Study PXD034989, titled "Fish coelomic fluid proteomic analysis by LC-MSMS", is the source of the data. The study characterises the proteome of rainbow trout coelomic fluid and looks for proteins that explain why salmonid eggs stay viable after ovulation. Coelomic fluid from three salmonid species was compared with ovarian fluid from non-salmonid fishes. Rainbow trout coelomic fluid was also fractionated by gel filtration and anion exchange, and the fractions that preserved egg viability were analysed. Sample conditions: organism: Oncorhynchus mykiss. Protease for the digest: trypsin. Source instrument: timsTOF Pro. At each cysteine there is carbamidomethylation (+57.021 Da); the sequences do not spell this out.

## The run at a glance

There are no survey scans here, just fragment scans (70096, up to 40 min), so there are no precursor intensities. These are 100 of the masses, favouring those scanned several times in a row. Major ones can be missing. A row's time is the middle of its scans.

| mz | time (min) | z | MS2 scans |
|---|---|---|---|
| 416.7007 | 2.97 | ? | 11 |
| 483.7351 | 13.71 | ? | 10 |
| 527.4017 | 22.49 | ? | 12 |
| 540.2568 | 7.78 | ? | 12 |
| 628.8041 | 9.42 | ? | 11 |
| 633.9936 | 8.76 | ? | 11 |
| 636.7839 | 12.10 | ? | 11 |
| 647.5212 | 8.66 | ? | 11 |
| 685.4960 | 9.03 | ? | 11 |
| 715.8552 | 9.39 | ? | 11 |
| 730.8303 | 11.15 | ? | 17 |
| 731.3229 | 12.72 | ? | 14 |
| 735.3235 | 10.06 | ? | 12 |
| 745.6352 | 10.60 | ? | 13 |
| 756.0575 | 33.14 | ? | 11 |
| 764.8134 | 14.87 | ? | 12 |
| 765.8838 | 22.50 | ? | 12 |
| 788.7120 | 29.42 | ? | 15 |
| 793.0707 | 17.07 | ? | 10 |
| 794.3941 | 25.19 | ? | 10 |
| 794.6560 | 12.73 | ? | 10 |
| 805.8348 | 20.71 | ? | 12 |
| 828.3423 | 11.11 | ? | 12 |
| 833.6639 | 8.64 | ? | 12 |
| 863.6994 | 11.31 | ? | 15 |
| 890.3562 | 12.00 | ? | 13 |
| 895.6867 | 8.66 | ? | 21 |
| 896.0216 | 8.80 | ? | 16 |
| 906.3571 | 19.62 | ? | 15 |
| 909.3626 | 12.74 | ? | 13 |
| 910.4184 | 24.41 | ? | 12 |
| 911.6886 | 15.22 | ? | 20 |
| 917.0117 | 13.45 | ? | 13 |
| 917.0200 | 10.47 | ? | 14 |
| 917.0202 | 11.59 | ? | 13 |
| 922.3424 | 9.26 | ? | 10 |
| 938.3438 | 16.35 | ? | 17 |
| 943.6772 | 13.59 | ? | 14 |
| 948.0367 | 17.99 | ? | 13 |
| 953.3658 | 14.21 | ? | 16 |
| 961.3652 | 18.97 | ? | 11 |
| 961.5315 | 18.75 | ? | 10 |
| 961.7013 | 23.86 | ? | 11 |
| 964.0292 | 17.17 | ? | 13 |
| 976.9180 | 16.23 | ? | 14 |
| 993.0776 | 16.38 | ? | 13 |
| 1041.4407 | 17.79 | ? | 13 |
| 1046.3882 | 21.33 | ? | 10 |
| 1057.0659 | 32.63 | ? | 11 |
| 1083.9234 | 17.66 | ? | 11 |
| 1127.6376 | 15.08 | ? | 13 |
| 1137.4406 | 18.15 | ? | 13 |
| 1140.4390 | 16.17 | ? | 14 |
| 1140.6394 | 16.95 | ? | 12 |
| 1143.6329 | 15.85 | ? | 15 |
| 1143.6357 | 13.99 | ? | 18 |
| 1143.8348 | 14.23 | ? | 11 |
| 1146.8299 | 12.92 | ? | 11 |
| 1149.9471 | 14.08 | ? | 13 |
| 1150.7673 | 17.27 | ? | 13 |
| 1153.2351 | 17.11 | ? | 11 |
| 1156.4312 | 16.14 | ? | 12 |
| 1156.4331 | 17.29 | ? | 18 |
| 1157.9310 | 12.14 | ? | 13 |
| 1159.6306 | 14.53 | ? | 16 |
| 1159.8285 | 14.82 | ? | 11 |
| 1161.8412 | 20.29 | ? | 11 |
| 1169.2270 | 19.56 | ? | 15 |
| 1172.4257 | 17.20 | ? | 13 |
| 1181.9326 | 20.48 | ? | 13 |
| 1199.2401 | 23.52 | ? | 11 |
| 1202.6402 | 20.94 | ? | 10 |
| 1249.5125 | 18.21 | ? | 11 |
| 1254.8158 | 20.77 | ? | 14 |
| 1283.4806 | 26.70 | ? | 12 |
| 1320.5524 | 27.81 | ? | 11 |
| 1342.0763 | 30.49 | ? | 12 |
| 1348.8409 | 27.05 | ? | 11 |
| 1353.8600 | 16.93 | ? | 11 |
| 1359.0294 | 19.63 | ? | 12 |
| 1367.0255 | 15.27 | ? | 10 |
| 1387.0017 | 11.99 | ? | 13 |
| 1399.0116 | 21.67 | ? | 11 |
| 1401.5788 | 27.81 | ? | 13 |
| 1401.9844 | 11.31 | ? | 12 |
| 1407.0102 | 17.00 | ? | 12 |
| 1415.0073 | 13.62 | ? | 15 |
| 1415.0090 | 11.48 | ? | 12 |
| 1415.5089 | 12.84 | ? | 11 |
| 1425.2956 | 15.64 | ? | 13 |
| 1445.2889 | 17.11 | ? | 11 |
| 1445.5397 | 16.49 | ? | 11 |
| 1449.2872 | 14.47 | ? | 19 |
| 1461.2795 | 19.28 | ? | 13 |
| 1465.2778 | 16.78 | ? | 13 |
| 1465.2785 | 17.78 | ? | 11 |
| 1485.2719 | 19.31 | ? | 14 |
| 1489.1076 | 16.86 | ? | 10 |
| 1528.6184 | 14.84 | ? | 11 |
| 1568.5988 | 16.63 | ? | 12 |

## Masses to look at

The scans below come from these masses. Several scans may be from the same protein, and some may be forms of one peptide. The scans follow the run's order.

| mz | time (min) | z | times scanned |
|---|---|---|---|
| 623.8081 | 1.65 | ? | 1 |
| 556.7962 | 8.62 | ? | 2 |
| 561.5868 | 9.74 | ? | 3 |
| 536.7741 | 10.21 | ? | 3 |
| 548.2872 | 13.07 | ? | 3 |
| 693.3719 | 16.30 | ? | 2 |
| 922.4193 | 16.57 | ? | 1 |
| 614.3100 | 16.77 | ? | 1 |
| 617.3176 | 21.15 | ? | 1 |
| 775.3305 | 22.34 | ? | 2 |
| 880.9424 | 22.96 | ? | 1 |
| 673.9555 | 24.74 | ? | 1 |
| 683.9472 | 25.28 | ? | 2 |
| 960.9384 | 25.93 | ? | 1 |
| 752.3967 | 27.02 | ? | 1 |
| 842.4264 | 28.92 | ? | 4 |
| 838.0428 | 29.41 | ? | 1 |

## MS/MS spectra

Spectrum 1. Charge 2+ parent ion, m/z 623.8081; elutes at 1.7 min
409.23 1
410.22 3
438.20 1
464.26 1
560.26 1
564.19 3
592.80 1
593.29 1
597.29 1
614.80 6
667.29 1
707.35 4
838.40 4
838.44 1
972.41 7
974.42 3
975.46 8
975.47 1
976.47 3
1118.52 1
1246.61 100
Ranked matches:
- ATVHMSETDKK (very likely)
Source protein: Cystatin kininogen-type domain-containing protein (GSONMT00028285001, A0A060WXK2, Oncorhynchus mykiss)
Annotated peaks:
614.80  precursor-H2O++
707.35  y6
838.40  y7
972.41  b9
975.46  y8
1246.61  precursor

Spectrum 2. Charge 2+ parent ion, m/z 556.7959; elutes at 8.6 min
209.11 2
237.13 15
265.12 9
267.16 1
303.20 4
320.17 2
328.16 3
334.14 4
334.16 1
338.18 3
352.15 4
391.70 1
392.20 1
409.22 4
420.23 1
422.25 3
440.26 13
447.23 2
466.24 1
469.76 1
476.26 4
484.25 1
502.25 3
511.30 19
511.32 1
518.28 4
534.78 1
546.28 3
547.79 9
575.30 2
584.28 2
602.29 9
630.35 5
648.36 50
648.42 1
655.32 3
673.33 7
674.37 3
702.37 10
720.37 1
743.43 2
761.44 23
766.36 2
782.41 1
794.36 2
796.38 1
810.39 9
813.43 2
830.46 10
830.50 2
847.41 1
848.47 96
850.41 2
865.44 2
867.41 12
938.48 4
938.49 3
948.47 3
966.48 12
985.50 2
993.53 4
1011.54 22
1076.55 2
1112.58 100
Ranked matches:
- TYSIHAHGVK (near certain)
Source protein: ferroxidase (cp, A0A8K9UMW0, Oncorhynchus mykiss)
Annotated peaks:
209.11  int. HA
237.13  a2
265.12  b2
303.20  y3
320.17  int. SIH-H2O
334.14  b3-H2O
338.18  int. SIH
352.15  b3
409.22  int. SIHA
440.26  y4
447.23  b4-H2O
511.30  y5
547.79  precursor-H2O++
584.28  b5-H2O
602.29  b5
648.36  y6
655.32  b6-H2O
673.33  b6
761.44  y7
810.39  b7
830.46  y8-H2O
848.47  y8
867.41  b8
938.49  a9
948.47  b9-H2O
966.48  b9
993.53  y9-H2O
1011.54  y9
1112.58  precursor

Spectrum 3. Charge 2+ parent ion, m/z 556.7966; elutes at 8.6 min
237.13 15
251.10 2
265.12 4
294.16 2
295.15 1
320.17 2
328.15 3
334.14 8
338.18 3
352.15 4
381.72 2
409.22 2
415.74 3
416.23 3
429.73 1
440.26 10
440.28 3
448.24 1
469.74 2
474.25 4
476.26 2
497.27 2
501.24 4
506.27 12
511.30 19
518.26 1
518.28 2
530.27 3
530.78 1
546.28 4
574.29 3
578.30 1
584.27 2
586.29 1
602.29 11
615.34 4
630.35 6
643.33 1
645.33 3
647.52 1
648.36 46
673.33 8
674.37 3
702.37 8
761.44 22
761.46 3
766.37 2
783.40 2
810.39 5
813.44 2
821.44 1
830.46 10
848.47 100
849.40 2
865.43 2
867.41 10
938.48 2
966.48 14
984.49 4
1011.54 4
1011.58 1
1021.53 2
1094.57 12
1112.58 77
The same precursor as scan 2 and at about the same time. Recurring here: scan 2's b8, b9, y4, y5, y6, y7, y8 and y9.
Ranked matches:
- TYSIHAHGVK (near certain)
Source protein: ferroxidase (cp, A0A8K9UMW0, Oncorhynchus mykiss)
Annotated peaks:
237.13  a2
251.10  int. YS
265.12  b2
294.16  int. HGV
320.17  int. SIH-H2O
334.14  b3-H2O
338.18  int. SIH
352.15  b3
409.22  int. SIHA
440.26  y4
497.27  y9-H2O++
501.24  int. YSIH
506.27  y9++
511.30  y5
574.29  a5
602.29  b5
645.33  a6
648.36  y6
673.33  b6
761.44  y7
810.39  b7
830.46  y8-H2O
848.47  y8
849.40  b8-H2O
867.41  b8
938.48  a9
966.48  b9
1011.54  y9
1112.58  precursor

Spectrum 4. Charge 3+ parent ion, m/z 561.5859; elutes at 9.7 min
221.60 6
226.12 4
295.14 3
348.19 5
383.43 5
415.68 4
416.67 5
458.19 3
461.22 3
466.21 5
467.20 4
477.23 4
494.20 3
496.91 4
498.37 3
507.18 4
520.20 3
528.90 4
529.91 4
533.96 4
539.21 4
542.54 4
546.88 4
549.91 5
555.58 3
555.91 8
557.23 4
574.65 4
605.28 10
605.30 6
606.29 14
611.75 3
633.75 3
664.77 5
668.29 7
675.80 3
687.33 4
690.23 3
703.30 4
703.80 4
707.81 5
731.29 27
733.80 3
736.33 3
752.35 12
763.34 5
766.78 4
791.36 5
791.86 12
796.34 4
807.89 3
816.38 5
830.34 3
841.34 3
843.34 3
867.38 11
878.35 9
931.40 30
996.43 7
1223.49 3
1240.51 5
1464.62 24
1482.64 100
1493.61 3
Ranked matches:
- TVNKEDEDFQESNK (near certain)
Source protein: ferroxidase (cp, A0A8K9UMW0, Oncorhynchus mykiss)
Annotated peaks:
348.19  y3
466.21  b8++
477.23  y4
520.20  int. EDFQ
555.58  precursor-H2O+++
555.91  precursor-NH3+++
605.28  y5
611.75  y10-H2O++
668.29  b11++
675.80  y11-H2O++
687.33  b6
703.30  b12-NH3++
703.80  b12-NH3++ isotope
752.35  y6
791.36  y13++
816.38  b7
867.38  y7
931.40  b8
996.43  y8
1223.49  y10-NH3
1240.51  y10
1464.62  y12-H2O
1482.64  y12

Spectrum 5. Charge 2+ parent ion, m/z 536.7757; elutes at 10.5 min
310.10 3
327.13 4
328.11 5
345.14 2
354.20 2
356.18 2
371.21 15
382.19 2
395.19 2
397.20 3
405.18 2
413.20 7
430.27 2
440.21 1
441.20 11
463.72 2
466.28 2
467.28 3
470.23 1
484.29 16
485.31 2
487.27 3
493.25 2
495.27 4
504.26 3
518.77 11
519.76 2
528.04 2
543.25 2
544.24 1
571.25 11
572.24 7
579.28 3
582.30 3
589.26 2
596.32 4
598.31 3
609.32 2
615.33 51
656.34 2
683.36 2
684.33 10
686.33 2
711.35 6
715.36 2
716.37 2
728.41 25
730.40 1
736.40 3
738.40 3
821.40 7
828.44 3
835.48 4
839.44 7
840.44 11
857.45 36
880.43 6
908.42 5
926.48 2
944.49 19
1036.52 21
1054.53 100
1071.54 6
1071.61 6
Ranked matches:
- QSEIMLHSK (near certain)
Source protein: ferroxidase (cp, A0A8K9UMW0, Oncorhynchus mykiss)
Annotated peaks:
327.13  b3-H2O
328.11  b3-NH3
345.14  b3
371.21  y3
382.19  int. MLH
440.21  b4-H2O
441.20  b4-NH3
463.72  b8++
466.28  y4-H2O
484.29  y4
495.27  int. IMLH
571.25  b5-H2O
572.24  b5-NH3
589.26  b5
598.31  y5-NH3
615.33  y5
684.33  b6-H2O
728.41  y6
821.40  b7-H2O
839.44  y7-H2O
840.44  y7-NH3
857.45  y7
908.42  b8-H2O
926.48  y8-H2O
944.49  y8

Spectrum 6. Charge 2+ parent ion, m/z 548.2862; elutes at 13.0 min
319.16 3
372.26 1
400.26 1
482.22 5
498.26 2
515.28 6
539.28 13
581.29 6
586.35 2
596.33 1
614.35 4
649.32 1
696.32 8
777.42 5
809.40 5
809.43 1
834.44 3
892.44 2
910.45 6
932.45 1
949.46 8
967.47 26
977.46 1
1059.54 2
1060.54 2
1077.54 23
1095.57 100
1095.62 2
Ranked matches:
- KGTLDVYGDK (near certain)
Source protein: ferroxidase (cp, A0A8K9UMW0, Oncorhynchus mykiss)
Annotated peaks:
319.16  y3
372.26  a4
400.26  b4
482.22  y4
498.26  b5-NH3
515.28  b5
539.28  precursor-H2O++
581.29  y5
586.35  a6
614.35  b6
696.32  y6
777.42  b7
809.40  y7
834.44  b8
892.44  y8-H2O
910.45  y8
949.46  b9
967.47  y9
1095.57  precursor

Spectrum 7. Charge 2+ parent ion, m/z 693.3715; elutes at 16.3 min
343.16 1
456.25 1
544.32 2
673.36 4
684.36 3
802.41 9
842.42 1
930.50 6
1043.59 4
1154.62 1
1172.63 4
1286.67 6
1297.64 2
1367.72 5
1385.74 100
Ranked matches:
- VNELKEELQQR (near certain)
Source protein: Uncharacterized protein (GSONMT00034819001, A0A060XLP1, Oncorhynchus mykiss)
Annotated peaks:
343.16  b3
456.25  b4
544.32  y4
673.36  y5
802.41  y6
842.42  b7
930.50  y7
1043.59  y8
1154.62  y9-H2O
1172.63  y9
1286.67  y10
1385.74  precursor

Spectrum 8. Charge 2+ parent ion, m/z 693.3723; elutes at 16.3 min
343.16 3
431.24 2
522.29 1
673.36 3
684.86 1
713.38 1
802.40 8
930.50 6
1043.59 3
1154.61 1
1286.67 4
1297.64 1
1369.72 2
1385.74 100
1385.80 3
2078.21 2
Same precursor as scan 7 and at about the same time. Recurring here: that scan's b3, y5, y6, y7, y8 and y10.
Ranked matches:
- VNELKEELQQR (near certain)
Source protein: Uncharacterized protein (GSONMT00034819001, A0A060XLP1, Oncorhynchus mykiss)
Annotated peaks:
343.16  b3
431.24  y3
522.29  y8++
673.36  y5
684.86  precursor-NH3++
713.38  b6
802.40  y6
930.50  y7
1043.59  y8
1154.61  y9-H2O
1286.67  y10
1385.74  precursor

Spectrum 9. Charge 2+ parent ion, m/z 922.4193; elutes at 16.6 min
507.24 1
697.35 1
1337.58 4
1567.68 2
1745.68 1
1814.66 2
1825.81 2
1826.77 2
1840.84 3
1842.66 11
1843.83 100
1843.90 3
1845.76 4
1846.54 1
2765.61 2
Ranked matches:
- YLETPGDDNEHAHFAK (toss-up)
Source protein: Amyloid-beta A4 protein (appa, A0A8C7PNY7, Oncorhynchus mykiss), if the peptide is right
Annotated peaks:
507.24  b4
1337.58  y12
1567.68  y14
1843.83  precursor

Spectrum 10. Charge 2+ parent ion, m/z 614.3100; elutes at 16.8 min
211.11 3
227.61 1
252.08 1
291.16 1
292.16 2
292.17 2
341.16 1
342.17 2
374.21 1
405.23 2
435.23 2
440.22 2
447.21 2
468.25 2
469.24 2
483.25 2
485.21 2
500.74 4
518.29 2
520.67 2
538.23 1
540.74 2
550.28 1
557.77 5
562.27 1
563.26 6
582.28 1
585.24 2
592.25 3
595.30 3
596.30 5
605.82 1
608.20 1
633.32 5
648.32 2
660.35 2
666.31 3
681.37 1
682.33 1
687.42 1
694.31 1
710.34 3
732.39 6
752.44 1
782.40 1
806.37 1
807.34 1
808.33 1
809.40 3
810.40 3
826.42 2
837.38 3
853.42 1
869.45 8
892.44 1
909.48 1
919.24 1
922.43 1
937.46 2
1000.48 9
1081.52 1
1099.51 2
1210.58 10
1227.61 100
Ranked matches:
- LNMHVDVQSGK (near certain)
Source protein: Amyloid-beta A4 protein (appa, A0A8C7PNY7, Oncorhynchus mykiss)
Annotated peaks:
211.11  b2-NH3
291.16  y3
341.16  b3-H2O
435.23  y8++
469.24  b8++
500.74  y9++
518.29  y5
557.77  y10++
595.30  b5
633.32  y6
682.33  a6
710.34  b6
732.39  y7
809.40  b7
810.40  b7 isotope
869.45  y8
937.46  b8
1000.48  y9
1081.52  b10
1227.61  precursor

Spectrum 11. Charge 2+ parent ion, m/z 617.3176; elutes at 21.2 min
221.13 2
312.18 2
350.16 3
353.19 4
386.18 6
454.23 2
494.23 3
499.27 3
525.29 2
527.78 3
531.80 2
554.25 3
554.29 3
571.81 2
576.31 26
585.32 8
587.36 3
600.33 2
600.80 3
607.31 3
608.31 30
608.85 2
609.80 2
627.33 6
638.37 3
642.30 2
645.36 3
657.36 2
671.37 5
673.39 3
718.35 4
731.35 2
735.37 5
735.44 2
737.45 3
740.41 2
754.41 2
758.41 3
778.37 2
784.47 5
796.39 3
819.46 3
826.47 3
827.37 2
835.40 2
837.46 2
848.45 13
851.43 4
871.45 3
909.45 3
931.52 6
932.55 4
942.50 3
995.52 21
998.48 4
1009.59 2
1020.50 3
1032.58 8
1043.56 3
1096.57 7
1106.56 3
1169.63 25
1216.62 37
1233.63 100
Ranked matches:
- HTFIQLEM[Oxidation]AK (near certain)
Source protein: Chemokine interleukin-8-like domain-containing protein (A0A8C7LWL7, Oncorhynchus mykiss)
Annotated peaks:
386.18  b3
494.23  y4
499.27  b4
585.32  precursor-CH4SO++
607.31  y5
608.31  precursor-H2O++
627.33  b5
671.37  y6-CH4SO
718.35  y6-NH3
735.37  y6
740.41  b6
848.45  y7
851.43  b7-H2O
931.52  y8-CH4SO
995.52  y8
998.48  b8-H2O
1096.57  y9
1233.63  precursor

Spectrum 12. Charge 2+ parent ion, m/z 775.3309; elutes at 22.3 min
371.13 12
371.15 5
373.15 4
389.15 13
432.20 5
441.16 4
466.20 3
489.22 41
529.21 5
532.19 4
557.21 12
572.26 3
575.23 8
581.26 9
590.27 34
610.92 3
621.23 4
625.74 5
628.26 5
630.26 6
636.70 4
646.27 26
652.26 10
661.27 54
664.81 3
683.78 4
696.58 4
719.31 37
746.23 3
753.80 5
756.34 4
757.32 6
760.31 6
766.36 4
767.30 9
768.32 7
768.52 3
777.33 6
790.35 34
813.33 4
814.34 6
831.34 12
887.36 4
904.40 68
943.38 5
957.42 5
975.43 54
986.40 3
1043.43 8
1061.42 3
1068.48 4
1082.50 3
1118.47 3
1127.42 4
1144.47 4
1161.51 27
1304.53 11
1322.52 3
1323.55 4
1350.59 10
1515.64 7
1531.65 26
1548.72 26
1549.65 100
Ranked matches:
- EVCWANAETGPCR (near certain)
Source protein: Amyloid-beta A4 protein (appa, A0A8C7PNY7, Oncorhynchus mykiss)
Annotated peaks:
371.13  b3-H2O
389.15  b3
432.20  y3
489.22  y4
557.21  b4-H2O
572.26  y5-H2O
575.23  b4
581.26  y10++
590.27  y5
628.26  b5-H2O
646.27  b5
652.26  y11-H2O++
661.27  y11++
719.31  y6
760.31  b6
790.35  y7
813.33  b7-H2O
831.34  b7
887.36  y8-NH3
904.40  y8
957.42  y9-H2O
975.43  y9
1043.43  b9-H2O
1061.42  b9
1118.47  b10
1144.47  y10-NH3
1161.51  y10
1304.53  y11-NH3
1549.65  precursor

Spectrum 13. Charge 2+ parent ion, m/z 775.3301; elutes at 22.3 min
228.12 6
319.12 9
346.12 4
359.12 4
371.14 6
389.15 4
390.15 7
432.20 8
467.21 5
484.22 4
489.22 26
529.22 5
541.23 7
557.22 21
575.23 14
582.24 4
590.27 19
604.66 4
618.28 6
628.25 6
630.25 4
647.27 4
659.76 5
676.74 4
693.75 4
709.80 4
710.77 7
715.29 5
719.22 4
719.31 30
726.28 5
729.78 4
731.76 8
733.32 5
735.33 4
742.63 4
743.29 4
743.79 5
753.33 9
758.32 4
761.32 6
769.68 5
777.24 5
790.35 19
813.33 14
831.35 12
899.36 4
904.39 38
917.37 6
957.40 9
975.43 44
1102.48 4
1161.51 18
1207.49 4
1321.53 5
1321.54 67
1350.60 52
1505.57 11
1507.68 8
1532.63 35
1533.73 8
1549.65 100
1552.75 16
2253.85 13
The same precursor as scan 12 and at about the same time. Recurring here: that scan's y3, y4, y5, y6, y7, y8, y9 and y10.
Ranked matches:
- EVCWANAETGPCR (near certain)
Source protein: Amyloid-beta A4 protein (appa, A0A8C7PNY7, Oncorhynchus mykiss)
Annotated peaks:
371.14  b3-H2O
389.15  b3
432.20  y3
489.22  y4
557.22  b4-H2O
575.23  b4
590.27  y5
628.25  b5-H2O
719.31  y6
743.29  b6-NH3
790.35  y7
813.33  b7-H2O
831.35  b7
904.39  y8
975.43  y9
1161.51  y10
1321.54  y11
1549.65  precursor

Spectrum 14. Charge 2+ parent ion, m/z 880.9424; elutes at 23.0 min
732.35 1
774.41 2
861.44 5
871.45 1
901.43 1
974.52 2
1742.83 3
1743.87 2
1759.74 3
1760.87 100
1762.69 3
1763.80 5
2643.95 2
Ranked matches:
- VQAQCAEISQLQTER (toss-up)
Source protein: General vesicular transport factor p115 (A0A8C7P559, Oncorhynchus mykiss), if the peptide is right
Annotated peaks:
774.41  y6
861.44  y7
974.52  y8

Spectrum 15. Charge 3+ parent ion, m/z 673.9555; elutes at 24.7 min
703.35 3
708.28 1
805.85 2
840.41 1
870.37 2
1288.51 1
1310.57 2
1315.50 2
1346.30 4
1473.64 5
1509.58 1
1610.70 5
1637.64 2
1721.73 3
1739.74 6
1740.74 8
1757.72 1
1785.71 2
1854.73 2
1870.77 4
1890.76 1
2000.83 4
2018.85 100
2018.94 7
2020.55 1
Ranked matches:
- YMDHYYCFHGHQFSK (very likely)
Source protein: Hemopexin (LOC113108436, A0A6P6Q1Q3, Carassius auratus)
Annotated peaks:
703.35  y6
805.85  y12++
840.41  y7
1310.57  y10
1473.64  y11
1610.70  y12

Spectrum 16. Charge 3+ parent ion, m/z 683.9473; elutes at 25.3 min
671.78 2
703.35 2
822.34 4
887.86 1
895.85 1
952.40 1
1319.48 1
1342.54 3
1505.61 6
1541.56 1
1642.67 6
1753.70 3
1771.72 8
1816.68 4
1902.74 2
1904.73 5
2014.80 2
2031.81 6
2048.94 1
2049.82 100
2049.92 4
Ranked matches:
- YM[Oxidation]EHYYCFHGHQFSK (toss-up)
Source protein: a variant or close relative of Hemopexin (LOC113108436, A0A6P6Q1Q3, Carassius auratus), if the peptide is right
Annotated peaks:
703.35  y6
1541.56  b11
1816.68  b13

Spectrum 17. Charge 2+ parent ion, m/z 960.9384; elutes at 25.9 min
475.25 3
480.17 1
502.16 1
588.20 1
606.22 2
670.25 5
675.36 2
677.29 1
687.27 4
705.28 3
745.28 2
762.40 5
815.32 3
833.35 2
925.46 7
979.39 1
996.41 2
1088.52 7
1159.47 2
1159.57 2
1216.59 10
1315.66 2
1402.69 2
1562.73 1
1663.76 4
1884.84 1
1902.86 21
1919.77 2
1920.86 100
Ranked matches:
- QETCSVGAYYSTVDVNK (near certain)
Source protein: ferroxidase (cp, A0A8K9UMW0, Oncorhynchus mykiss)
Annotated peaks:
475.25  y4
502.16  b4-NH3
588.20  b5-H2O
606.22  b5
675.36  y6
677.29  a6
687.27  b6-H2O
705.28  b6
745.28  b7-NH3
762.40  y7
815.32  b8-H2O
833.35  b8
925.46  y8
979.39  b9-NH3
996.41  b9
1088.52  y9
1159.47  b10
1159.57  y10
1216.59  y11
1315.66  y12
1402.69  y13
1562.73  y14
1663.76  y15
1920.86  precursor

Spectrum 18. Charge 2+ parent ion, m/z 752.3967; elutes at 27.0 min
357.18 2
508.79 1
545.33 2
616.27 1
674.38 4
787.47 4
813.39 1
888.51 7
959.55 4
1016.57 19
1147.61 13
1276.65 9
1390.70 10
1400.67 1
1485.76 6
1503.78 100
Ranked matches:
- LNEMGATLEELKR (near certain)
Source protein: C1q domain-containing protein (A0A8C7TEW2, Oncorhynchus mykiss)
Annotated peaks:
357.18  b3
508.79  y9++
545.33  y4
616.27  b6
674.38  y5
787.47  y6
813.39  b8-NH3
888.51  y7
959.55  y8
1016.57  y9
1147.61  y10
1276.65  y11
1390.70  y12
1503.78  precursor

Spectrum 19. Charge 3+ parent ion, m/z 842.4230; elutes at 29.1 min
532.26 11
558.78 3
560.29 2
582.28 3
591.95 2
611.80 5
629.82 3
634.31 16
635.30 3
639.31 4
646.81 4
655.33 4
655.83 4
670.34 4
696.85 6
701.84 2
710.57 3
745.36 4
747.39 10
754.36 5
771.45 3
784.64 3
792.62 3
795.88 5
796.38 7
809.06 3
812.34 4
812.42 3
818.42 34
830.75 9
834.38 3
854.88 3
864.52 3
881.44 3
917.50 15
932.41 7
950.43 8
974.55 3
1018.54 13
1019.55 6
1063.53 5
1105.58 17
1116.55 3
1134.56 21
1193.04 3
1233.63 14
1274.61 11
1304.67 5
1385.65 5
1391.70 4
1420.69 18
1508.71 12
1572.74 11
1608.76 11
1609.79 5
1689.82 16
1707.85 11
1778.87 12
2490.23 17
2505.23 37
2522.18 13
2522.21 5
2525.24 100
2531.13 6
Ranked matches:
- EGHAGLEQQLASAQSTVAIEQTEK (very likely)
Source protein: General vesicular transport factor p115 (A0A8C7P559, Oncorhynchus mykiss)
Annotated peaks:
532.26  b10++
558.78  b11-H2O++
634.31  y5
646.81  b13++
701.84  b14-H2O++
745.36  b15-H2O++
747.39  y6
754.36  b15++
795.88  b16-H2O++
796.38  b16-NH3++
818.42  y7
881.44  b18-NH3++
917.50  y8
932.41  b9-H2O
950.43  b9
1018.54  y9
1063.53  b10
1105.58  y10
1116.55  b11-H2O
1134.56  b11
1233.63  y11
1274.61  b13-H2O
1304.67  y12
1391.70  y13
1420.69  b14
1608.76  b16
1689.82  b17-H2O
1707.85  b17
1778.87  b18
2525.24  precursor

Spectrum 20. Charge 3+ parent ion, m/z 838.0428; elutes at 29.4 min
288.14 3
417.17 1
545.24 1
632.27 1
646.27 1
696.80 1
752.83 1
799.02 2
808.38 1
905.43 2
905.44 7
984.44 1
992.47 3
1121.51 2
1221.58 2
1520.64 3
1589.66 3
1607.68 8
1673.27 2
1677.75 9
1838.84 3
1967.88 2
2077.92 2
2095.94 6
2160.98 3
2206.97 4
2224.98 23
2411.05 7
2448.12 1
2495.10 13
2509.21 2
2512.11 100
Ranked matches:
- TWEQEM[Oxidation]YHGLTQSPGNDFIDK (near certain)
Source protein: ferroxidase (cp, A0A8K9UMW0, Oncorhynchus mykiss)
Annotated peaks:
288.14  b2
417.17  b3
545.24  b4
646.27  b10++
696.80  b11++
808.38  y7
905.44  y8
984.44  y17++
992.47  y9
1221.58  y11
1520.64  b12
1589.66  b13-H2O
1607.68  b13
1838.84  y16
1967.88  y17
2077.92  y18-H2O
2095.94  y18
2160.98  y19-CH4SO
2206.97  y19-H2O
2224.98  y19
2411.05  y20
2512.11  precursor

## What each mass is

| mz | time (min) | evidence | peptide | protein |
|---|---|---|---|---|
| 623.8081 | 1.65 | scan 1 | ATVHMSETDKK | Cystatin kininogen-type domain-containing protein (A0A060WXK2) |
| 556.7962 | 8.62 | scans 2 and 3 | TYSIHAHGVK | ferroxidase (A0A8K9UMW0) |
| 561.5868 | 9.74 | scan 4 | TVNKEDEDFQESNK | ferroxidase (A0A8K9UMW0) |
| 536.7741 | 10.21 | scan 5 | QSEIMLHSK | ferroxidase (A0A8K9UMW0) |
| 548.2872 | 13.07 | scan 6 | KGTLDVYGDK | ferroxidase (A0A8K9UMW0) |
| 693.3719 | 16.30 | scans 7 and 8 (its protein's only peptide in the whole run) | VNELKEELQQR | Uncharacterized protein (A0A060XLP1) (rests on one peptide) |
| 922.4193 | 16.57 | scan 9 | YLETPGDDNEHAHFAK (uncertain) | appa, if the peptide is right |
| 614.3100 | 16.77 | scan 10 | LNMHVDVQSGK | appa |
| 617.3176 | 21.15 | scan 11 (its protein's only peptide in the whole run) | HTFIQLEM[Oxidation]AK | Chemokine interleukin-8-like domain-containing protein (A0A8C7LWL7) (rests on one peptide) |
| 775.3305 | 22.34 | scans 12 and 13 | EVCWANAETGPCR | appa |
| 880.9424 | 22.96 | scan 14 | VQAQCAEISQLQTER (uncertain) | General vesicular transport factor p115 (A0A8C7P559), if the peptide is right |
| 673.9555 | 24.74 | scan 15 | YMDHYYCFHGHQFSK | Hemopexin (A0A6P6Q1Q3) |
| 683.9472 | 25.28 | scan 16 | YM[Oxidation]EHYYCFHGHQFSK (uncertain) | a variant or close relative of Hemopexin (A0A6P6Q1Q3), if the peptide is right |
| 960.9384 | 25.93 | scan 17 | QETCSVGAYYSTVDVNK | ferroxidase (A0A8K9UMW0) |
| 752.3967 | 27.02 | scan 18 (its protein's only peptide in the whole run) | LNEMGATLEELKR | C1q domain-containing protein (A0A8C7TEW2) (rests on one peptide) |
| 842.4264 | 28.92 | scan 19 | EGHAGLEQQLASAQSTVAIEQTEK | General vesicular transport factor p115 (A0A8C7P559) |
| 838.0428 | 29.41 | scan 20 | TWEQEM[Oxidation]YHGLTQSPGNDFIDK | ferroxidase (A0A8K9UMW0) |

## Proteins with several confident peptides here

- Scans 2, 3, 4, 5, 6, 17 and 20: 6 peptides of ferroxidase (cp, A0A8K9UMW0, Oncorhynchus mykiss). These scans cover residues 205-214, 660-673, 778-786, 804-824, 885-894 and 925-941 of its 1122 residues.
- Scans 10, 12 and 13: 2 peptides of Amyloid-beta A4 protein (appa, A0A8C7PNY7, Oncorhynchus mykiss). These scans cover residues 49-59 and 311-323 of its 786 residues. Scan 9 may belong here too.